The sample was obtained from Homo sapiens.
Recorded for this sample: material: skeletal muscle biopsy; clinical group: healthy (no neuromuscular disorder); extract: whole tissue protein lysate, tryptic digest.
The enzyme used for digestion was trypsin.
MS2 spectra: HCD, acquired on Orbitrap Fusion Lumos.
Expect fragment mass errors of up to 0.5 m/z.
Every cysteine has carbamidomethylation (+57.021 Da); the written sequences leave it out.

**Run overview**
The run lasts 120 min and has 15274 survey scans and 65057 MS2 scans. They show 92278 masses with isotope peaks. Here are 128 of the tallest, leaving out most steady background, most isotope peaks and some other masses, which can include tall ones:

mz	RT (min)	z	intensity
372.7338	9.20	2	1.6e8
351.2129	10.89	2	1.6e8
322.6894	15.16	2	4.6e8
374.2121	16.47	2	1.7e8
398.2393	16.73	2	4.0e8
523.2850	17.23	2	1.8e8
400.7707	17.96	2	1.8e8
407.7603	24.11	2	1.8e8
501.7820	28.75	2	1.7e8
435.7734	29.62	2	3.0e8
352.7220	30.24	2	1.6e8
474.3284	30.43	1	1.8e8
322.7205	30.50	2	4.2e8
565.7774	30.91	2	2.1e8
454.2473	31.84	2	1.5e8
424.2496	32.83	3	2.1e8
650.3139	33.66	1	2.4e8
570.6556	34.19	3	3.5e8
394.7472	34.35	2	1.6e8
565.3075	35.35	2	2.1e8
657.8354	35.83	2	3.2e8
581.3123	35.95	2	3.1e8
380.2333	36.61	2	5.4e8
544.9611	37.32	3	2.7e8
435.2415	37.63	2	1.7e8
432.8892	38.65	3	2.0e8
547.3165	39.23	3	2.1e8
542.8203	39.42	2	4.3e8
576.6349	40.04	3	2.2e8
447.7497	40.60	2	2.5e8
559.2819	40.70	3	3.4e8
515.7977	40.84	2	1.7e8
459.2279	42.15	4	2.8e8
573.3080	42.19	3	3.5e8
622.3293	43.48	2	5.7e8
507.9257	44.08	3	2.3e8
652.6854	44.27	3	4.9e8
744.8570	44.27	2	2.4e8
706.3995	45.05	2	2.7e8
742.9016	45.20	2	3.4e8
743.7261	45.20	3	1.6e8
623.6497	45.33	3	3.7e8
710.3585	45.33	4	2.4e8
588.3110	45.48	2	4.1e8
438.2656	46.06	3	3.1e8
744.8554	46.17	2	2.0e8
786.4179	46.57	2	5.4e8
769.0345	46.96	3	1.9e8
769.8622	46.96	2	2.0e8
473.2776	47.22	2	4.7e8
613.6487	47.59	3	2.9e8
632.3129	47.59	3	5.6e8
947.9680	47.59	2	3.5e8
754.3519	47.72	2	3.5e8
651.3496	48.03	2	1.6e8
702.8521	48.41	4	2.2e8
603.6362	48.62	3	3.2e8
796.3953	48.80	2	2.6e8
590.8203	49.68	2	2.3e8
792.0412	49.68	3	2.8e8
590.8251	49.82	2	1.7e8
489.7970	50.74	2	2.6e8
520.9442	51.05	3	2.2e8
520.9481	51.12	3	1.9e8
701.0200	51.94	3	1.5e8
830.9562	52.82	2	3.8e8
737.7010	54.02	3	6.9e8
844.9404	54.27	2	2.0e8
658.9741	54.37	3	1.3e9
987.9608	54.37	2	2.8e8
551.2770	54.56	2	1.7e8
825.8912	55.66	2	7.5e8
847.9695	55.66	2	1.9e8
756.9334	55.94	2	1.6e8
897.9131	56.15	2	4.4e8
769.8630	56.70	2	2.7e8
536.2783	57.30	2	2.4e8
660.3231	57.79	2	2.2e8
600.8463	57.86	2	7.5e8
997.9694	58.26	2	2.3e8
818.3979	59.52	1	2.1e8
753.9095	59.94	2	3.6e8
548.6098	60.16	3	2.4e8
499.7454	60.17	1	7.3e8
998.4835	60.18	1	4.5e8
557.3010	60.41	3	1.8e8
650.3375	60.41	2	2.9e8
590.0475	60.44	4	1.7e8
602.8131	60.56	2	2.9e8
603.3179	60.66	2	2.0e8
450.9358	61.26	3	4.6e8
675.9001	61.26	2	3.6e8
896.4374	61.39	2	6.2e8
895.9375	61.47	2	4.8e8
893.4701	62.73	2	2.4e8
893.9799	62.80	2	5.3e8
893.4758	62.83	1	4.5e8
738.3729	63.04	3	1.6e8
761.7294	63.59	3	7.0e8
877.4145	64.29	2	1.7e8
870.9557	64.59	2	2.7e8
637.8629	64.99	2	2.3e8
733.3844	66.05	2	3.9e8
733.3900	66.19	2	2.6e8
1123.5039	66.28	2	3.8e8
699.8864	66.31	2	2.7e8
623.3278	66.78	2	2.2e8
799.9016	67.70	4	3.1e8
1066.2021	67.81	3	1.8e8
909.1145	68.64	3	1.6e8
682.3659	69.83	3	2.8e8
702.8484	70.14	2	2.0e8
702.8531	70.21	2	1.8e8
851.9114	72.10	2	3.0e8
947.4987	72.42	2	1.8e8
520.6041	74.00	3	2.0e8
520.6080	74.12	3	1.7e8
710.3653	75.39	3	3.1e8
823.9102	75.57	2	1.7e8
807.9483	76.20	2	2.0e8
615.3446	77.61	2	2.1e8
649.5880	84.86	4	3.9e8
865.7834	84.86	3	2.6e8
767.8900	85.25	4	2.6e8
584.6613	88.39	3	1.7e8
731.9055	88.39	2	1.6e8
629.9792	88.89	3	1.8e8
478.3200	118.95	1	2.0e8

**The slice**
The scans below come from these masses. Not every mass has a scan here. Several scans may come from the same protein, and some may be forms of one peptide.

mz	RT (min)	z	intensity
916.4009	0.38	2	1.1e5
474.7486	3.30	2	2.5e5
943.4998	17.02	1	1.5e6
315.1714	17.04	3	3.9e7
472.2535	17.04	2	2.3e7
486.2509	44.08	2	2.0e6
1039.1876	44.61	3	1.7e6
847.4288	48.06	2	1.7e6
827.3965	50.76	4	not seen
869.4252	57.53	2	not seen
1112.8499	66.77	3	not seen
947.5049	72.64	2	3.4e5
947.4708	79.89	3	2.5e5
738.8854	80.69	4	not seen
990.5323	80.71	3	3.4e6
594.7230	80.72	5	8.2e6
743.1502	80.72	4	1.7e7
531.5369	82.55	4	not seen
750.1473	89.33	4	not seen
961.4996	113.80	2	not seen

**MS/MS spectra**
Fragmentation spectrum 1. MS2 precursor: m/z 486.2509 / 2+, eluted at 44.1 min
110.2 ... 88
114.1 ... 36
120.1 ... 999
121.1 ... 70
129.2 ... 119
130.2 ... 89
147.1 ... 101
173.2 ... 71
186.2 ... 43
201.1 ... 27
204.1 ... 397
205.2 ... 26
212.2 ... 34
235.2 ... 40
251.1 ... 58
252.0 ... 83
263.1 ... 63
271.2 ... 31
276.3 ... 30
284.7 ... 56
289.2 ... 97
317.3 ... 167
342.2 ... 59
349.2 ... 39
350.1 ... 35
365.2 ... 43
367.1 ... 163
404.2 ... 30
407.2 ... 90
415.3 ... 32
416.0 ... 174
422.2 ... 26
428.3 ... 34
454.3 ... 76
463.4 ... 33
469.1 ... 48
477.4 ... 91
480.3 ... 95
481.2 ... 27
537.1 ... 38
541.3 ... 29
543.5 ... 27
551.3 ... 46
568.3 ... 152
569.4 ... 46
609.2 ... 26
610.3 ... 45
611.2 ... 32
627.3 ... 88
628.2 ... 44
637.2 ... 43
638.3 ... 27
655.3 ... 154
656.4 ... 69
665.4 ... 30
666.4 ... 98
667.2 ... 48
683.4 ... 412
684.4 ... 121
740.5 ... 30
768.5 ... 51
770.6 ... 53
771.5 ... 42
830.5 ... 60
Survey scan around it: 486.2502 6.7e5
Peak identities:
* 147.1 = y1+
* 204.1 = y2+
* 317.3 = y3+
* 454.3 = y4+
* 568.3 = y5+
* 284.7 = y5++
* 683.4 = y6+
* 342.2 = y6++
* 830.5 = y7+
* 416.0 = y7++
* 289.2 = b2+
* 404.2 = b3+
* 655.3 = b5+
* 768.5 = b6+
* 129.2 = y1-H2O+
* 186.2 = y2-H2O+
* 551.3 = y5-NH3+
* 665.4 = y6-H2O+
* 666.4 = y6-NH3+
* 271.2 = b2-H2O+
* 637.2 = b5-H2O+
* 114.1 = a1+
* 627.3 = a5+
* 477.4 = parent-H2O++
* 110.2 = immonium H
* 120.1 = immonium F
* 569.4 = y5+ 13C
* 656.4 = b5+ 13C
* 684.4 = y6+ 13C
Best match: (+27.99)-LFDNHLGK
Certainty: high
Protein: Myosin-7 (MYH7, P12883)

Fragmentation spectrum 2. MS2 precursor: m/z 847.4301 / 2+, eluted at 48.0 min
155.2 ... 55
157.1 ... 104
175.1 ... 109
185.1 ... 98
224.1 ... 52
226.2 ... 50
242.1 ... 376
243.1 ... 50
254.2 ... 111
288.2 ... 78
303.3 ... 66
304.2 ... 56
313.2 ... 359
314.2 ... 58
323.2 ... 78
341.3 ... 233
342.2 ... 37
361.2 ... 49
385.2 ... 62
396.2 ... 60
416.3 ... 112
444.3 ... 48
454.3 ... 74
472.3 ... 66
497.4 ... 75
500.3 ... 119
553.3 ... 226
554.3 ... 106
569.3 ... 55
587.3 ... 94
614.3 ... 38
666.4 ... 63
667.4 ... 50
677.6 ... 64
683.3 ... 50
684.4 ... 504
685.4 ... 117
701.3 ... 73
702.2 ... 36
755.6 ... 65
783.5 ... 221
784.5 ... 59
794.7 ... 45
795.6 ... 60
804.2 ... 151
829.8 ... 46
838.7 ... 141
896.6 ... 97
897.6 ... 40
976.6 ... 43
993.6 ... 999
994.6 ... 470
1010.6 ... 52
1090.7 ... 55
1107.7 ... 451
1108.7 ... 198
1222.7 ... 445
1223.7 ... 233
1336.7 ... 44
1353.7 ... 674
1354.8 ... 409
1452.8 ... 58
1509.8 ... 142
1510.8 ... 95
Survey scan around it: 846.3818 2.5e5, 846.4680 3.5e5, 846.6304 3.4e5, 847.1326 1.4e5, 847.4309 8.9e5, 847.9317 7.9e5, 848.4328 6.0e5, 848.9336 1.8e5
Peak identities:
* 175.1 = y1+
* 288.2 = y2+
* 416.3 = y3+
* 553.3 = y4+
* 684.4 = y5+
* 783.5 = y6+
* 896.6 = y7+
* 993.6 = y8+
* 497.4 = y8++
* 1107.7 = y9+
* 1222.7 = y10+
* 1353.7 = y11+
* 677.6 = y11++
* 1452.8 = y12+
* 1509.8 = y13+
* 755.6 = y13++
* 804.2 = y14++
* 185.1 = b2+
* 242.1 = b3+
* 341.3 = b4+
* 472.3 = b5+
* 587.3 = b6+
* 701.3 = b7+
* 1010.6 = b10+
* 666.4 = y5-H2O+
* 976.6 = y8-NH3+
* 1090.7 = y9-NH3+
* 1336.7 = y11-NH3+
* 224.1 = b3-H2O+
* 323.2 = b4-H2O+
* 454.3 = b5-H2O+
* 569.3 = b6-H2O+
* 683.3 = b7-H2O+
* 157.1 = a2+
* 313.2 = a4+
* 444.3 = a5+
* 838.7 = parent-H2O++
* 554.3 = y4+ 13C
* 685.4 = y5+ 13C
* 702.2 = b7+ 13C
* 784.5 = y6+ 13C
* 897.6 = y7+ 13C
* 994.6 = y8+ 13C
* 1108.7 = y9+ 13C
* 1223.7 = y10+ 13C
* 1354.8 = y11+ 13C
* 1510.8 = y13+ 13C
Best match: SPGVMDNPLVMHQLR
Certainty: very high
Protein: Myosin-7 (MYH7, P12883)

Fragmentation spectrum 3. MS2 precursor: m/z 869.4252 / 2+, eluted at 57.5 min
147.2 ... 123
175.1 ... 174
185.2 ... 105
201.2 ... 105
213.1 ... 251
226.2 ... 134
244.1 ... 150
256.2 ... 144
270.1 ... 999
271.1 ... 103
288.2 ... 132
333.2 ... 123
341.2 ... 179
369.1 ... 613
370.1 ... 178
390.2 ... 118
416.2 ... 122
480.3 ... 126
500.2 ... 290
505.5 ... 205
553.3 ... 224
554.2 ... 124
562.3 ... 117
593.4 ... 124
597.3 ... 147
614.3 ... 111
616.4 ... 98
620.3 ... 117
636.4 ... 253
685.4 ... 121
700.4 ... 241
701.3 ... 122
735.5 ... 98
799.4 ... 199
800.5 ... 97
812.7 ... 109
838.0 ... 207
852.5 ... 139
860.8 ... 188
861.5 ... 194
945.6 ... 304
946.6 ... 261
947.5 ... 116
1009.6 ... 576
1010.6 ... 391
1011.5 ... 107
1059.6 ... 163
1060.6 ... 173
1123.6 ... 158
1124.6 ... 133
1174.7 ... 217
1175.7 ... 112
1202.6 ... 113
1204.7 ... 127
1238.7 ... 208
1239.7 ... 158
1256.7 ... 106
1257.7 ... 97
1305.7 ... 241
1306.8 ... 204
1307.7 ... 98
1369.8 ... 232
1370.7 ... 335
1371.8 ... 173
Compared with scan 2, this peptide measures about 43.99 Da heavier. Shared peaks include that scan's y1+, y2+, y3+ and y4+.
Peak identities:
* 175.1 = y1+
* 288.2 = y2+
* 416.2 = y3+
* 553.3 = y4+
* 700.4 = y5+
* 799.4 = y6+
* 1009.6 = y8+
* 505.5 = y8++
* 1123.6 = y9+
* 562.3 = y9++
* 1238.7 = y10+
* 1369.8 = y11+
* 685.4 = y11++
* 213.1 = b2+
* 270.1 = b3+
* 369.1 = b4+
* 500.2 = b5+
* 597.3 = b6-H2O+
* 185.2 = a2+
* 341.2 = a4+
* 370.1 = b4+ 13C
* 701.3 = y5+ 13C
* 800.5 = y6+ 13C
* 1010.6 = y8+ 13C
* 1124.6 = y9+ 13C
* 1239.7 = y10+ 13C
Best match: (+27.99)-SPGVMDNPLVM(+15.99)HQLR
Certainty: high
Protein: Myosin-7 (MYH7, P12883)

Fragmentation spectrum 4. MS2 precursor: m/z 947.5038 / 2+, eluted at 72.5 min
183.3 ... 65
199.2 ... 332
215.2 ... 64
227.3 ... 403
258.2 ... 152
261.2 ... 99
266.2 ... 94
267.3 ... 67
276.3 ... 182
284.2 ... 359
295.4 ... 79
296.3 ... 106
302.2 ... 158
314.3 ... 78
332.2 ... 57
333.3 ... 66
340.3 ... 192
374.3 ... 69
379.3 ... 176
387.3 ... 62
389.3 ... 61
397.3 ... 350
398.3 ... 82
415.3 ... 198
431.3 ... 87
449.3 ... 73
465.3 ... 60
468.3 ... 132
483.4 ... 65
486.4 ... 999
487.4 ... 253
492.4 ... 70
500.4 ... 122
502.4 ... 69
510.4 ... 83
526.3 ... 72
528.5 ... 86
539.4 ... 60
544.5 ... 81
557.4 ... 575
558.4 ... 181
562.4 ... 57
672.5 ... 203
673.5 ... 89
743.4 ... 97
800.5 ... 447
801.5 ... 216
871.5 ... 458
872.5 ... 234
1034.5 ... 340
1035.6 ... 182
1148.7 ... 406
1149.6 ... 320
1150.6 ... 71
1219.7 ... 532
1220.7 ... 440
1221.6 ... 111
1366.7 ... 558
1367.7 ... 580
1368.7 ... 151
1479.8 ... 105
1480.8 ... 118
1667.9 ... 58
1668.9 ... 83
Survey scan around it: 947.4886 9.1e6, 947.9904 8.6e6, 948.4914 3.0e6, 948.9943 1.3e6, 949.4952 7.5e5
Peak identities:
* 276.3 = y2+
* 389.3 = y3+
* 486.4 = y4+
* 557.4 = y5+
* 672.5 = y6+
* 743.4 = y7+
* 800.5 = y8+
* 871.5 = y9+
* 1034.5 = y10+
* 1148.7 = y11+
* 1219.7 = y12+
* 1366.7 = y13+
* 1479.8 = y14+
* 1667.9 = y16+
* 227.3 = b2+
* 314.3 = b3+
* 415.3 = b4+
* 528.5 = b5+
* 258.2 = y2-H2O+
* 468.3 = y4-H2O+
* 539.4 = y5-H2O+
* 296.3 = b3-H2O+
* 397.3 = b4-H2O+
* 510.4 = b5-H2O+
* 199.2 = a2+
* 387.3 = a4+
* 500.4 = a5+
* 398.3 = b4-H2O+ 13C
* 487.4 = y4+ 13C
* 558.4 = y5+ 13C
* 673.5 = y6+ 13C
* 801.5 = y8+ 13C
* 872.5 = y9+ 13C
* 1035.6 = y10+ 13C
* 1149.6 = y11+ 13C
* 1220.7 = y12+ 13C
* 1367.7 = y13+ 13C
* 1480.8 = y14+ 13C
Best match: LLSTLFANYAGADAPIEK
Certainty: very high
Protein: Myosin-7 (MYH7, P12883)

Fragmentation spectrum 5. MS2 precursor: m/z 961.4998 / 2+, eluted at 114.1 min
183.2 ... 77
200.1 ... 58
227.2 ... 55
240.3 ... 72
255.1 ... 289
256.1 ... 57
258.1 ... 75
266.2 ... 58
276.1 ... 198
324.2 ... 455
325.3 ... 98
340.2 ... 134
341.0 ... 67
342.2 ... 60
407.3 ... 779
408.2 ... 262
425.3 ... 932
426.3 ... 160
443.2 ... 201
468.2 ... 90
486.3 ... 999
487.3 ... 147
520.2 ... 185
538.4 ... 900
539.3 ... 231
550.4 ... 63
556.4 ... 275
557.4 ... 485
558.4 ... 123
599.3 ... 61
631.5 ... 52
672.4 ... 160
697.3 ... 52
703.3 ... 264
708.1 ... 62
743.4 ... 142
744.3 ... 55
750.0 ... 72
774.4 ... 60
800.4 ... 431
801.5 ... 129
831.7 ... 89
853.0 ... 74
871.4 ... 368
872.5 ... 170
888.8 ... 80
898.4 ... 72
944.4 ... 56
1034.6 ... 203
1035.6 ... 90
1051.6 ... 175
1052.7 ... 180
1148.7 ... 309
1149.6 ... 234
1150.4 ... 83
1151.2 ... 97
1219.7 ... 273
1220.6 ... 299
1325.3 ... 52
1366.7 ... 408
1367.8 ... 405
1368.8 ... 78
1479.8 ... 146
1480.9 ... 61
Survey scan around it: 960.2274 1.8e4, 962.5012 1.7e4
Against scan 4, this peptide measures about 27.99 Da heavier. Shared peaks include that scan's y7+, y8+, y9+, y10+, y11+, y12+, y13+ and y14+. Shifted by that mass: scan 4's b2+ to 255.1, b4+ to 443.2, b5+ to 556.4.
Peak identities:
* 276.1 = y2+
* 486.3 = y4+
* 557.4 = y5+
* 672.4 = y6+
* 743.4 = y7+
* 800.4 = y8+
* 871.4 = y9+
* 1034.6 = y10+
* 1148.7 = y11+
* 1219.7 = y12+
* 1366.7 = y13+
* 1479.8 = y14+
* 255.1 = b2+
* 443.2 = b4+
* 556.4 = b5+
* 703.3 = b6+
* 774.4 = b7+
* 1051.6 = b9+
* 258.1 = y2-H2O+
* 468.2 = y4-H2O+
* 324.2 = b3-H2O+
* 425.3 = b4-H2O+
* 538.4 = b5-H2O+
* 227.2 = a2+
* 426.3 = b4-H2O+ 13C
* 487.3 = y4+ 13C
* 539.3 = b5-H2O+ 13C
* 558.4 = y5+ 13C
* 744.3 = y7+ 13C
* 801.5 = y8+ 13C
* 872.5 = y9+ 13C
* 1035.6 = y10+ 13C
* 1149.6 = y11+ 13C
* 1367.8 = y13+ 13C
* 1480.9 = y14+ 13C
Best match: (+27.99)-LLSTLFANYAGADAPIEK
Certainty: high
Protein: Myosin-7 (MYH7, P12883)

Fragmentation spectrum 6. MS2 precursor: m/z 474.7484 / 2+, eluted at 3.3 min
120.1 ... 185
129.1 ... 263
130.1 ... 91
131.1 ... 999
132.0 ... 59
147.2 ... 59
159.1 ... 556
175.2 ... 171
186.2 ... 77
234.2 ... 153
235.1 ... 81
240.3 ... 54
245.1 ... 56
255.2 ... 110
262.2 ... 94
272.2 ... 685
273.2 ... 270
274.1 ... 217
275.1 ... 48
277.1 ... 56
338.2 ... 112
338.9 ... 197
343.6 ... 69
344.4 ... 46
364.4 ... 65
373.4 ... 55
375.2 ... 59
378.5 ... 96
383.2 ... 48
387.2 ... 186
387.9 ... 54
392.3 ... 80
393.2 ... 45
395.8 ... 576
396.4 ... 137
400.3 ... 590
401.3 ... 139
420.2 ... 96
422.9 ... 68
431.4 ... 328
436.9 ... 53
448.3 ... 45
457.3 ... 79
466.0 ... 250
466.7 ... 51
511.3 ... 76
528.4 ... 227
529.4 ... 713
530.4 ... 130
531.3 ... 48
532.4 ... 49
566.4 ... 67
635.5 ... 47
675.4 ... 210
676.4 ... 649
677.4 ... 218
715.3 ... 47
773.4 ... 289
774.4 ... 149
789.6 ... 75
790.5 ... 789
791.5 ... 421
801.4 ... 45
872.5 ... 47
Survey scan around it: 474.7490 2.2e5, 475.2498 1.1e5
Peak identities:
* 175.2 = y1+
* 272.2 = y2+
* 400.3 = y3+
* 529.4 = y4+
* 676.4 = y5+
* 338.9 = y5++
* 790.5 = y6+
* 395.8 = y6++
* 431.4 = y7++
* 159.1 = b2+
* 273.2 = b3+
* 420.2 = b4+
* 383.2 = y3-NH3+
* 511.3 = y4-H2O+
* 773.4 = y6-NH3+
* 532.4 = b5-NH3+
* 131.1 = a2+
* 245.1 = a3+
* 392.3 = a4+
* 255.2 = b3-H2O+ or y2-NH3+
* 466.0 = parent-H2O++
* 120.1 = immonium F
* 401.3 = y3+ 13C
* 530.4 = y4+ 13C
* 791.5 = y6+ 13C
Best match: SANFQ(+0.98)KPR
Certainty: high
Not ruled out: SAN(+0.98)FQKPR [very low]
Protein: Myosin-7 (MYH7, P12883)

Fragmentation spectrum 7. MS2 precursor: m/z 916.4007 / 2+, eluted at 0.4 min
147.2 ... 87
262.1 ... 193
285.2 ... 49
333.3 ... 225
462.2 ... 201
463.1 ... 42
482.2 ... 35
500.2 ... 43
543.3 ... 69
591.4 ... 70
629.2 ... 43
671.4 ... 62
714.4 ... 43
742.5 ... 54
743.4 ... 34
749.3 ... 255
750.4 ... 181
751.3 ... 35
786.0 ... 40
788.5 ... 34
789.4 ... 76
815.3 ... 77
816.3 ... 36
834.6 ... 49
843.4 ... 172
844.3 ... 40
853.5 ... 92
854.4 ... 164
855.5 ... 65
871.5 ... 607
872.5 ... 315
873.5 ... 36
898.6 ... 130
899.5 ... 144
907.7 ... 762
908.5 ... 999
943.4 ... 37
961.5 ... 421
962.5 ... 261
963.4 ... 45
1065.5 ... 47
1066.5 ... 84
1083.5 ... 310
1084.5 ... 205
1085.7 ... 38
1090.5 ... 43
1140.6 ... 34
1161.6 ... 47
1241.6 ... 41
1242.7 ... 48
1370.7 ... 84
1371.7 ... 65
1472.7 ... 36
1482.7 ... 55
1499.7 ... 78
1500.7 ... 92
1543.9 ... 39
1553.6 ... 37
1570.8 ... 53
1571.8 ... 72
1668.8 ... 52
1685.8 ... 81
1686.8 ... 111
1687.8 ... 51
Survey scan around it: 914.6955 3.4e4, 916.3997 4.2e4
Peak identities:
* 147.2 = y1+
* 262.1 = y2+
* 333.3 = y3+
* 462.2 = y4+
* 591.4 = y5+
* 749.3 = y7+
* 961.5 = y9+
* 1090.5 = y10+
* 1161.6 = y11+
* 285.2 = b2+
* 543.3 = b4+
* 671.4 = b5+
* 742.5 = b6+
* 871.5 = b7+
* 1083.5 = b9+
* 1140.6 = b10+
* 1241.6 = b11+
* 1370.7 = b12+
* 1499.7 = b13+
* 1570.8 = b14+
* 1685.8 = b15+
* 943.4 = y9-H2O+
* 1686.8 = y15-NH3+
* 853.5 = b7-H2O+
* 854.4 = b7-NH3+
* 1065.5 = b9-H2O+
* 1066.5 = b9-NH3+
* 1482.7 = b13-NH3+
* 1668.8 = b15-NH3+
* 714.4 = a6+
* 907.7 = parent-H2O++
* 463.1 = y4+ 13C
* 855.5 = b7-NH3+ 13C
* 872.5 = b7+ 13C
* 962.5 = y9+ 13C
* 1084.5 = b9+ 13C
* 1371.7 = b12+ 13C
* 1687.8 = y15-NH3+ 13C
Best match: QREEQAEPDGTEEADK
Certainty: very high
Protein: Myosin-7 (MYH7, P12883)

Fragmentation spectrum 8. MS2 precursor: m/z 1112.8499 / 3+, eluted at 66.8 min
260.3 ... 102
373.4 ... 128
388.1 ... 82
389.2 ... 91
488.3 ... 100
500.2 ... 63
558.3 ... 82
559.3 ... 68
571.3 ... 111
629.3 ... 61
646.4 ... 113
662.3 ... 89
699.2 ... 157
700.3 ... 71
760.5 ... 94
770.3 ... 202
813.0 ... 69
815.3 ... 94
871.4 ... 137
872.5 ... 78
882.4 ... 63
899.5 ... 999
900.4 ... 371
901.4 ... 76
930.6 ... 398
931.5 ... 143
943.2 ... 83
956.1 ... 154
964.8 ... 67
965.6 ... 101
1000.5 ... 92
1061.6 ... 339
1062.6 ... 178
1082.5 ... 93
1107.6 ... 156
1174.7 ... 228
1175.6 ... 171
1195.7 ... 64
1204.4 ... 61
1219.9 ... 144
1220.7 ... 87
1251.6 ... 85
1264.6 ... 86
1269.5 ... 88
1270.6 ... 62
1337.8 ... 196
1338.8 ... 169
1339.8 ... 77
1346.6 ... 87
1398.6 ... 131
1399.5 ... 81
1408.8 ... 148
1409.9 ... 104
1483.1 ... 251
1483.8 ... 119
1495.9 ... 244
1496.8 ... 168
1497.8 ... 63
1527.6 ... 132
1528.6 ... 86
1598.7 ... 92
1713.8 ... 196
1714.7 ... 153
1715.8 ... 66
Peak identities:
* 260.3 = y2+
* 373.4 = y3+
* 488.3 = y4+
* 646.4 = y6+
* 760.5 = y7+
* 930.6 = y9+
* 1061.6 = y10+
* 1174.7 = y11+
* 1337.8 = y12+
* 1408.8 = y13+
* 1495.9 = y14+
* 1219.9 = y23++
* 571.3 = b4+
* 699.2 = b5+
* 770.3 = b6+
* 899.5 = b7+
* 1269.5 = b11+
* 1398.6 = b12+
* 1527.6 = b13+
* 1598.7 = b14+
* 1713.8 = b15+
* 964.8 = b17++
* 1000.5 = b18++
* 1082.5 = b19++
* 1204.4 = b21++
* 1483.1 = b27++
* 629.3 = y6-NH3+
* 882.4 = b7-NH3+
* 1251.6 = b11-H2O+
* 956.1 = b17-H2O++
* 700.3 = b5+ 13C
* 900.4 = b7+ 13C
* 931.5 = y9+ 13C
* 1062.6 = y10+ 13C
* 1175.6 = y11+ 13C
* 1270.6 = b11+ 13C
* 1338.8 = y12+ 13C
* 1399.5 = b12+ 13C
* 1409.9 = y13+ 13C
* 1496.8 = y14+ 13C
* 1528.6 = b13+ 13C
* 1714.7 = b15+ 13C
Best match: (+27.99)-QREEQAEPDGTEEADKSAYLMGLNSADLLK
Certainty: high
Protein: Myosin-7 (MYH7, P12883)

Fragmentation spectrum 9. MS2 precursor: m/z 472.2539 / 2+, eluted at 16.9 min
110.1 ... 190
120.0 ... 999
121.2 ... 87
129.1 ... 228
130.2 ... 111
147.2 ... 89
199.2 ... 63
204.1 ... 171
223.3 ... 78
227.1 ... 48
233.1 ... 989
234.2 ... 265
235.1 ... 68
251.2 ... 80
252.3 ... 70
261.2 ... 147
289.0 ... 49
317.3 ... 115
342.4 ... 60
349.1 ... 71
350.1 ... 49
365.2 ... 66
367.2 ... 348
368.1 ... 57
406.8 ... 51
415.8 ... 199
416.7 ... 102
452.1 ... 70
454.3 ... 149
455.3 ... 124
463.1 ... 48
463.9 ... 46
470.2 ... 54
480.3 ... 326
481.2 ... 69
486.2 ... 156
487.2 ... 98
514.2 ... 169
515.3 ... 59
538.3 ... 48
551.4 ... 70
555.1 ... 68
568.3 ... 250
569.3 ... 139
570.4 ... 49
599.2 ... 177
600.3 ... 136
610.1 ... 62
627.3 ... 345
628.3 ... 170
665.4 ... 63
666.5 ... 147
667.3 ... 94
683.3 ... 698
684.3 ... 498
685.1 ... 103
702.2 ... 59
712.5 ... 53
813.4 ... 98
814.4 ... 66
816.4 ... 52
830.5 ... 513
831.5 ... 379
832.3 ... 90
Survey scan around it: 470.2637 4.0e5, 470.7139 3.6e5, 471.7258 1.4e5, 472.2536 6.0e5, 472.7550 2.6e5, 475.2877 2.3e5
Against scan 1, the neutral mass is about 27.99 Da lighter. Shared peaks include scan 1's y1+, y2+, y3+, y4+, y5+, y6+, y7+ and y7++. Moved by the same mass: scan 1's b2+ to 261.2, b5+ to 627.3.
Peak identities:
* 147.2 = y1+
* 204.1 = y2+
* 317.3 = y3+
* 454.3 = y4+
* 568.3 = y5+
* 683.3 = y6+
* 830.5 = y7+
* 415.8 = y7++
* 261.2 = b2+
* 627.3 = b5+
* 129.1 = y1-H2O+
* 551.4 = y5-NH3+
* 665.4 = y6-H2O+
* 813.4 = y7-NH3+
* 233.1 = a2+
* 110.1 = immonium H
* 120.0 = immonium F
* 628.3 = b5+ 13C
* 814.4 = y7-NH3+ 13C
Best match: LFDNHLGK
Certainty: very high
Protein: Myosin-7 (MYH7, P12883)

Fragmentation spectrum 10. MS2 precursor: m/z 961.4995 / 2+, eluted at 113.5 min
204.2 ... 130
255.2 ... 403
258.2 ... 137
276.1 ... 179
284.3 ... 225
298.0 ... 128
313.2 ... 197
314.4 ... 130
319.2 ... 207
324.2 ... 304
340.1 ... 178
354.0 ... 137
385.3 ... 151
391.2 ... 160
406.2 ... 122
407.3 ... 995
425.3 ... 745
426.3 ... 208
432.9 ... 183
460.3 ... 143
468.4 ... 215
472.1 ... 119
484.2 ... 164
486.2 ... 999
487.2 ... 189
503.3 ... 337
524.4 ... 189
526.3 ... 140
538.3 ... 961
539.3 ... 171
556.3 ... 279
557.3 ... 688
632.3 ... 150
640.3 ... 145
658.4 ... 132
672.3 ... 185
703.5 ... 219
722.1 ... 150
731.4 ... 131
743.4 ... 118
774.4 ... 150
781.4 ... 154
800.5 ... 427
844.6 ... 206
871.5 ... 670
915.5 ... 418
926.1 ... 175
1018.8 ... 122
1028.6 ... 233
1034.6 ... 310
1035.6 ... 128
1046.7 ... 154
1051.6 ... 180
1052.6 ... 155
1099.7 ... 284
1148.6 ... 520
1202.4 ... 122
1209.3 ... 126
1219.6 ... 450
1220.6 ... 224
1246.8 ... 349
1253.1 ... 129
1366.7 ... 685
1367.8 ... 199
The same precursor as scan 5. The peaks in common include that scan's y6+, y7+, y8+, y9+, y10+, y11+, y12+ and y13+.
Peak identities:
* 276.1 = y2+
* 486.2 = y4+
* 557.3 = y5+
* 672.3 = y6+
* 743.4 = y7+
* 800.5 = y8+
* 871.5 = y9+
* 1034.6 = y10+
* 1148.6 = y11+
* 1219.6 = y12+
* 1366.7 = y13+
* 255.2 = b2+
* 556.3 = b5+
* 703.5 = b6+
* 774.4 = b7+
* 1051.6 = b9+
* 258.2 = y2-H2O+
* 468.4 = y4-H2O+
* 324.2 = b3-H2O+
* 425.3 = b4-H2O+
* 538.3 = b5-H2O+
* 426.3 = b4-H2O+ 13C
* 487.2 = y4+ 13C
* 539.3 = b5-H2O+ 13C
* 1035.6 = y10+ 13C
* 1220.6 = y12+ 13C
* 1367.8 = y13+ 13C
Best match: (+27.99)-LLSTLFANYAGADAPIEK
Certainty: high
Protein: Myosin-7 (MYH7, P12883)

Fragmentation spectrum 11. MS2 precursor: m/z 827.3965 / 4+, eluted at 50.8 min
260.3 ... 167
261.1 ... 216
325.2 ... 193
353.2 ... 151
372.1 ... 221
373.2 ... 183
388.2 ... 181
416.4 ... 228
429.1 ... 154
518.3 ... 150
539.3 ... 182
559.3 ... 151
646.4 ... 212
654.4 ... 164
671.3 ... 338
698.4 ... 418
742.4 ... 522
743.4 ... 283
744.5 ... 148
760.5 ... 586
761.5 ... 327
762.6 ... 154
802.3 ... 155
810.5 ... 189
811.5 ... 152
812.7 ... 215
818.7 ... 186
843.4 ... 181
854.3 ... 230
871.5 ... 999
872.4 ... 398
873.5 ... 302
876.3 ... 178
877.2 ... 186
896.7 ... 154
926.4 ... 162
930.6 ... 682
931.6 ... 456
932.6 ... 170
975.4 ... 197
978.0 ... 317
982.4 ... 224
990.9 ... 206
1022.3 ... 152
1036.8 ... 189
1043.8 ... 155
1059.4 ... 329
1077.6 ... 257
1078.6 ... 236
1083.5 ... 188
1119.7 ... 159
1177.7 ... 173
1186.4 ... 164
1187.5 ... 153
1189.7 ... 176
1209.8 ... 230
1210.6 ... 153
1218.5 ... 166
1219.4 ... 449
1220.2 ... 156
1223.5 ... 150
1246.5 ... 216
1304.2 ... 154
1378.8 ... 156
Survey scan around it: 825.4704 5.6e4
Peak identities:
* 260.3 = y2+
* 559.3 = y5+
* 646.4 = y6+
* 760.5 = y7+
* 873.5 = y8+
* 930.6 = y9+
* 1077.6 = y10+
* 539.3 = y10++
* 1218.5 = y23++
* 671.3 = b5+
* 742.4 = b6+
* 871.5 = b7+
* 1083.5 = b9+
* 1059.4 = b19++
* 1223.5 = b11-H2O+
* 843.4 = b15++ or a7+
* 761.5 = y7+ 13C
* 872.4 = b7+ 13C
* 931.6 = y9+ 13C
Best match: QREEQAEPDGTEEADKS(-18.01)AYLM(+15.99)GLNSADLLK
Certainty: very low
Not ruled out: QREEQAEPDGT(-18.01)EEADKSAYLM(+15.99)GLNSADLLK [very low]; QREEQAEPDGTE(-18.01)EADKSAYLM(+15.99)GLNSADLLK [very low]; QREEQAEPD(-18.01)GTEEADKSAYLM(+15.99)GLNSADLLK [very low]
Protein: Myosin-7 (MYH7, P12883), if the peptide is right

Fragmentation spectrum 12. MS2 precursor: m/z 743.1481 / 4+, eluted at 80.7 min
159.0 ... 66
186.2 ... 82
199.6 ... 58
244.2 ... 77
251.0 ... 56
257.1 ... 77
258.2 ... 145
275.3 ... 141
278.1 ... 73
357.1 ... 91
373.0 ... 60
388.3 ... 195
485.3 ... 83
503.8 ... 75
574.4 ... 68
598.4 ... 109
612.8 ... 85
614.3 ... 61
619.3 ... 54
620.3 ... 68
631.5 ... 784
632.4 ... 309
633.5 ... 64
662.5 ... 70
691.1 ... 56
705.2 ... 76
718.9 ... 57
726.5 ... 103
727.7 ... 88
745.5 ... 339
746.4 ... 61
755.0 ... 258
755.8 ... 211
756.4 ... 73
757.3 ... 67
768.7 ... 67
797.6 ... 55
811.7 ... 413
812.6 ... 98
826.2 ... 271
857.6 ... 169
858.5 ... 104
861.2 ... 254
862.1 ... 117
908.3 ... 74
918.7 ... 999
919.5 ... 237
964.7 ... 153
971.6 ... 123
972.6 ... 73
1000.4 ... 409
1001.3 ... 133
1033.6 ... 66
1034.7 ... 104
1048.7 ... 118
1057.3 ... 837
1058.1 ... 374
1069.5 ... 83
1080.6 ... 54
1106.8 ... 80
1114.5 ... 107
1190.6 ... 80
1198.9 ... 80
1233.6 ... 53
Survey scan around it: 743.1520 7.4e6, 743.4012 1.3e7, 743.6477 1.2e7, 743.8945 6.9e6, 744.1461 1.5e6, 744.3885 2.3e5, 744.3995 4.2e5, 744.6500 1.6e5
Peak identities:
* 275.3 = y2+
* 388.3 = y3+
* 574.4 = y4+
* 631.5 = y5+
* 373.0 = y6++
* 857.6 = y7+
* 971.6 = y8+
* 186.2 = b2+
* 620.3 = b6+
* 1080.6 = b10+
* 755.0 = b14++
* 811.7 = b15++
* 861.2 = b16++
* 918.7 = b17++
* 612.8 = b17+++
* 1000.4 = b18++
* 1057.3 = b19++
* 1198.9 = b22++
* 258.2 = y2-NH3+
* 614.3 = y5-NH3+
* 726.5 = b13++ or y6-H2O+
* 159.0 = immonium W
* 632.4 = y5+ 13C
* 858.5 = y7+ 13C
* 972.6 = y8+ 13C
Best match: GKPEAHFSLIHYAGIVDYNIIGWLQK
Certainty: very high
Protein: Myosin-7 (MYH7, P12883)

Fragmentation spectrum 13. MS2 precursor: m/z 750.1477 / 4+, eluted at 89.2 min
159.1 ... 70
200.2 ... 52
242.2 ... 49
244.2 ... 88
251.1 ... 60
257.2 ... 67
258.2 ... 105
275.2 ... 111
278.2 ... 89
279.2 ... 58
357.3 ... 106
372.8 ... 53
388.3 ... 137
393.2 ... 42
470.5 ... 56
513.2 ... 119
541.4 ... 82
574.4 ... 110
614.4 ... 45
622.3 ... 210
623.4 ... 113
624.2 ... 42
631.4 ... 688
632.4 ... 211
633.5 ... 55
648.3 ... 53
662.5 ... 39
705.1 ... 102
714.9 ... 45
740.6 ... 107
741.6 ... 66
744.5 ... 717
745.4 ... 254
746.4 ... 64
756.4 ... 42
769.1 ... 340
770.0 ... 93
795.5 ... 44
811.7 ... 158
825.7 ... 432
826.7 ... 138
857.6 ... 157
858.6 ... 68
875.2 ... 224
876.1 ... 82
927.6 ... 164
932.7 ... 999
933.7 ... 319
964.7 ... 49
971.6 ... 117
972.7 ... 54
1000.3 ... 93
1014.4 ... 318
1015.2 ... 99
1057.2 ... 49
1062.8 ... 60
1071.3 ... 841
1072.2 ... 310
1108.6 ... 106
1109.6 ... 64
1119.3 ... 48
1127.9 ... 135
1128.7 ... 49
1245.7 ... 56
Peak identities:
* 275.2 = y2+
* 388.3 = y3+
* 574.4 = y4+
* 631.4 = y5+
* 744.5 = y6+
* 372.8 = y6++
* 857.6 = y7+
* 971.6 = y8+
* 648.3 = b6+
* 1108.6 = b10+
* 1245.7 = b11+
* 705.1 = b12++
* 740.6 = b13++
* 769.1 = b14++
* 513.2 = b14+++
* 825.7 = b15++
* 875.2 = b16++
* 932.7 = b17++
* 622.3 = b17+++
* 1014.4 = b18++
* 1071.3 = b19++
* 1127.9 = b20++
* 257.2 = y2-H2O+
* 258.2 = y2-NH3+
* 614.4 = y5-NH3+
* 159.1 = immonium W
* 632.4 = y5+ 13C
* 745.4 = y6+ 13C
* 858.6 = y7+ 13C
* 972.7 = y8+ 13C
* 1109.6 = b10+ 13C
Best match: (+27.99)-GKPEAHFSLIHYAGIVDYNIIGWLQK
Certainty: very low
Not ruled out: GK(+27.99)PEAHFSLIHYAGIVDYNIIGWLQK [very low]
Protein: Myosin-7 (MYH7, P12883), if the peptide is right

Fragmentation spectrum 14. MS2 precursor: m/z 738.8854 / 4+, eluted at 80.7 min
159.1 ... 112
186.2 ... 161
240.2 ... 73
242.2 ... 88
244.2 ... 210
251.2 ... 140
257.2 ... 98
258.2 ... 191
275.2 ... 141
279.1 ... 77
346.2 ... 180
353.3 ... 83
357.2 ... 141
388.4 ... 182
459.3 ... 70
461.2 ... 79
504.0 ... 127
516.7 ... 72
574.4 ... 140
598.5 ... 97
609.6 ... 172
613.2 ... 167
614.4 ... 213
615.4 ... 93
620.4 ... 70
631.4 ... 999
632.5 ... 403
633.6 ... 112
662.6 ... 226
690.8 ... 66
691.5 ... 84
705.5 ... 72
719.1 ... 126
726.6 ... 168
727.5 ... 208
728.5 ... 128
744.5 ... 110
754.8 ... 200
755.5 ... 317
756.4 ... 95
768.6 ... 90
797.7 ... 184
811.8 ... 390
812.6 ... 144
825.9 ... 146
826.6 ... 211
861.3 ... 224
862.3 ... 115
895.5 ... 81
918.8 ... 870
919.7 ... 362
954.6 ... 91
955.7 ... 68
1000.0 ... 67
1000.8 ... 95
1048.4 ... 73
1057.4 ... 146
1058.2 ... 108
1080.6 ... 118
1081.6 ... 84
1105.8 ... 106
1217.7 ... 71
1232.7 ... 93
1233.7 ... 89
Peak identities: no assignments
Best match: no reliable match

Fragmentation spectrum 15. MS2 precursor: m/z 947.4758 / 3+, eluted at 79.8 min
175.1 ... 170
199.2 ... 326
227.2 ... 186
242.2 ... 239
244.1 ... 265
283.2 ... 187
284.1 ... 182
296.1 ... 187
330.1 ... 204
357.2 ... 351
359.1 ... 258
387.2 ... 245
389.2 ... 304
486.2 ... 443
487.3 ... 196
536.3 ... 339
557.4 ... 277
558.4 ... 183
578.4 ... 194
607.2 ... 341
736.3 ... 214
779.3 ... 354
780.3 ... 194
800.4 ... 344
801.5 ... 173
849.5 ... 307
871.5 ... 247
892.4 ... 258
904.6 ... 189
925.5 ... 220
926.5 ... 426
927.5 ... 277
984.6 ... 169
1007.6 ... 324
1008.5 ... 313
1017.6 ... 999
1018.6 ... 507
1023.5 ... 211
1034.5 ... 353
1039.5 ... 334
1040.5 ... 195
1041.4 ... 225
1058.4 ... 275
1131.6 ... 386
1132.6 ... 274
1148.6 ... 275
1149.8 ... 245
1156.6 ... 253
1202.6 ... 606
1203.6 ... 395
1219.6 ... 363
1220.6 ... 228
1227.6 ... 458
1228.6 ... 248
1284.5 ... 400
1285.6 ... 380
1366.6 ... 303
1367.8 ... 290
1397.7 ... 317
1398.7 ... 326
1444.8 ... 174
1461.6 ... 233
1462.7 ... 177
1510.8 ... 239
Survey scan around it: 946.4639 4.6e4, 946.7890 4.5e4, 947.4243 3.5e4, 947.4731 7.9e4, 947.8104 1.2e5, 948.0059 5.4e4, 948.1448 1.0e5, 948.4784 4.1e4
Peak identities:
* 389.2 = y4+
* 536.3 = y5+
* 607.2 = y6+
* 736.3 = y7+
* 849.5 = y8+
* 1017.6 = y10+
* 1131.6 = y11+
* 1202.6 = y12+
* 779.3 = y15++
* 244.1 = b2+
* 359.1 = b3+
* 1041.4 = b10+
* 1156.6 = b11+
* 1284.5 = b12+
* 1397.7 = b13+
* 1510.8 = b14+
* 227.2 = b2-NH3+
* 1023.5 = b10-H2O+
* 1018.6 = y10+ 13C
* 1132.6 = y11+ 13C
* 1203.6 = y12+ 13C
* 1285.6 = b12+ 13C
* 1398.7 = b13+ 13C
Best match: DQS(+27.99)PGKGTLEDQIIQANPALEAFGNAK
Certainty: moderate
Protein: Myosin-7 (MYH7, P12883), if the peptide is right

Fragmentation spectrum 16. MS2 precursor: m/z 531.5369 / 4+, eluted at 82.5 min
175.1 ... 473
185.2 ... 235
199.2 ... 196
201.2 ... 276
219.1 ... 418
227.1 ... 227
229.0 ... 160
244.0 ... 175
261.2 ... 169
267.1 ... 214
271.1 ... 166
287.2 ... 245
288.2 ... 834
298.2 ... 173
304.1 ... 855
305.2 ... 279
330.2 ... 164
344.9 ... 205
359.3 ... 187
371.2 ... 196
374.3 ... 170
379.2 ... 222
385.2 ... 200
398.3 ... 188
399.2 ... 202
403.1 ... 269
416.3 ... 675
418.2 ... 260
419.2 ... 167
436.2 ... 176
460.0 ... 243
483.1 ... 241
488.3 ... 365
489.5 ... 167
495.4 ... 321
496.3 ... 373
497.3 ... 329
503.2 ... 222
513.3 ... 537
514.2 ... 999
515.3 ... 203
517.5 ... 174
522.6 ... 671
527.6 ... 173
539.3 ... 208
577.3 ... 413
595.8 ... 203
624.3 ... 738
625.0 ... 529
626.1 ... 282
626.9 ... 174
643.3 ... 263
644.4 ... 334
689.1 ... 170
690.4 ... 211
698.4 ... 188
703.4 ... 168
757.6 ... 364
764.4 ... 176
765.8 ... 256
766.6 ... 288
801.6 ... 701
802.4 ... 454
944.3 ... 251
Peak identities:
* 175.1 = y1+
* 304.1 = y2+
* 418.2 = y6++
* 539.3 = y8++
* 595.8 = y9++
* 624.3 = y10++
* 801.6 = y14++
* 287.2 = y2-NH3+
* 229.0 = b2-H2O+
* 219.1 = a2+
* 765.8 = y13++ or b14-H2O++
Best match: VFFKAGLLGLLEEMRDER
Certainty: high
Protein: Myosin-7 (MYH7, P12883) (or a close relative)

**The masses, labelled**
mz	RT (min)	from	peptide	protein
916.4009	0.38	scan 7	QREEQAEPDGTEEADK	MYH7
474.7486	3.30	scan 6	SANFQ(+0.98)KPR (site uncertain)	MYH7
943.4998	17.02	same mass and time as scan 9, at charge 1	LFDNHLGK	MYH7
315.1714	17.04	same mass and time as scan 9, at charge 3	LFDNHLGK	MYH7
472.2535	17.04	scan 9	LFDNHLGK	MYH7
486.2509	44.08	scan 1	(+27.99)-LFDNHLGK	MYH7
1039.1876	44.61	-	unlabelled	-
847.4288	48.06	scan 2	SPGVMDNPLVMHQLR	MYH7
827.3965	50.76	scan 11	QREEQAEPDGTEEADKS(-18.01)AYLM(+15.99)GLNSADLLK (only a guess)	MYH7, if the peptide is right
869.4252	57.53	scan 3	(+27.99)-SPGVMDNPLVM(+15.99)HQLR	MYH7
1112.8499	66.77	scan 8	(+27.99)-QREEQAEPDGTEEADKSAYLMGLNSADLLK	MYH7
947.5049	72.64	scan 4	LLSTLFANYAGADAPIEK	MYH7
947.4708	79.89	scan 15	DQS(+27.99)PGKGTLEDQIIQANPALEAFGNAK (uncertain)	MYH7, if the peptide is right
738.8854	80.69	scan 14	unlabelled	-
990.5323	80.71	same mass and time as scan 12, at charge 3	GKPEAHFSLIHYAGIVDYNIIGWLQK	MYH7
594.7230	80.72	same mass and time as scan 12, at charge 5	GKPEAHFSLIHYAGIVDYNIIGWLQK	MYH7
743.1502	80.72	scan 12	GKPEAHFSLIHYAGIVDYNIIGWLQK	MYH7
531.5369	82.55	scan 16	VFFKAGLLGLLEEMRDER	MYH7 (or a close relative)
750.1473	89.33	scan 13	(+27.99)-GKPEAHFSLIHYAGIVDYNIIGWLQK (only a guess)	MYH7, if the peptide is right
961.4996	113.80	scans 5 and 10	(+27.99)-LLSTLFANYAGADAPIEK	MYH7

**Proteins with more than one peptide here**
- Scans 1, 2, 3, 4, 5, 6, 7, 8, 9, 10, 12 and 16: 8 peptides of Myosin-7 (MYH7, P12883). These scans cover residues 368-397, 552-567, 571-596, 616-633, 680-694 and 763-780 of its 1935 residues. 1 of the peptides could also come from a close relative. Scans 11, 13 and 15 may belong here too.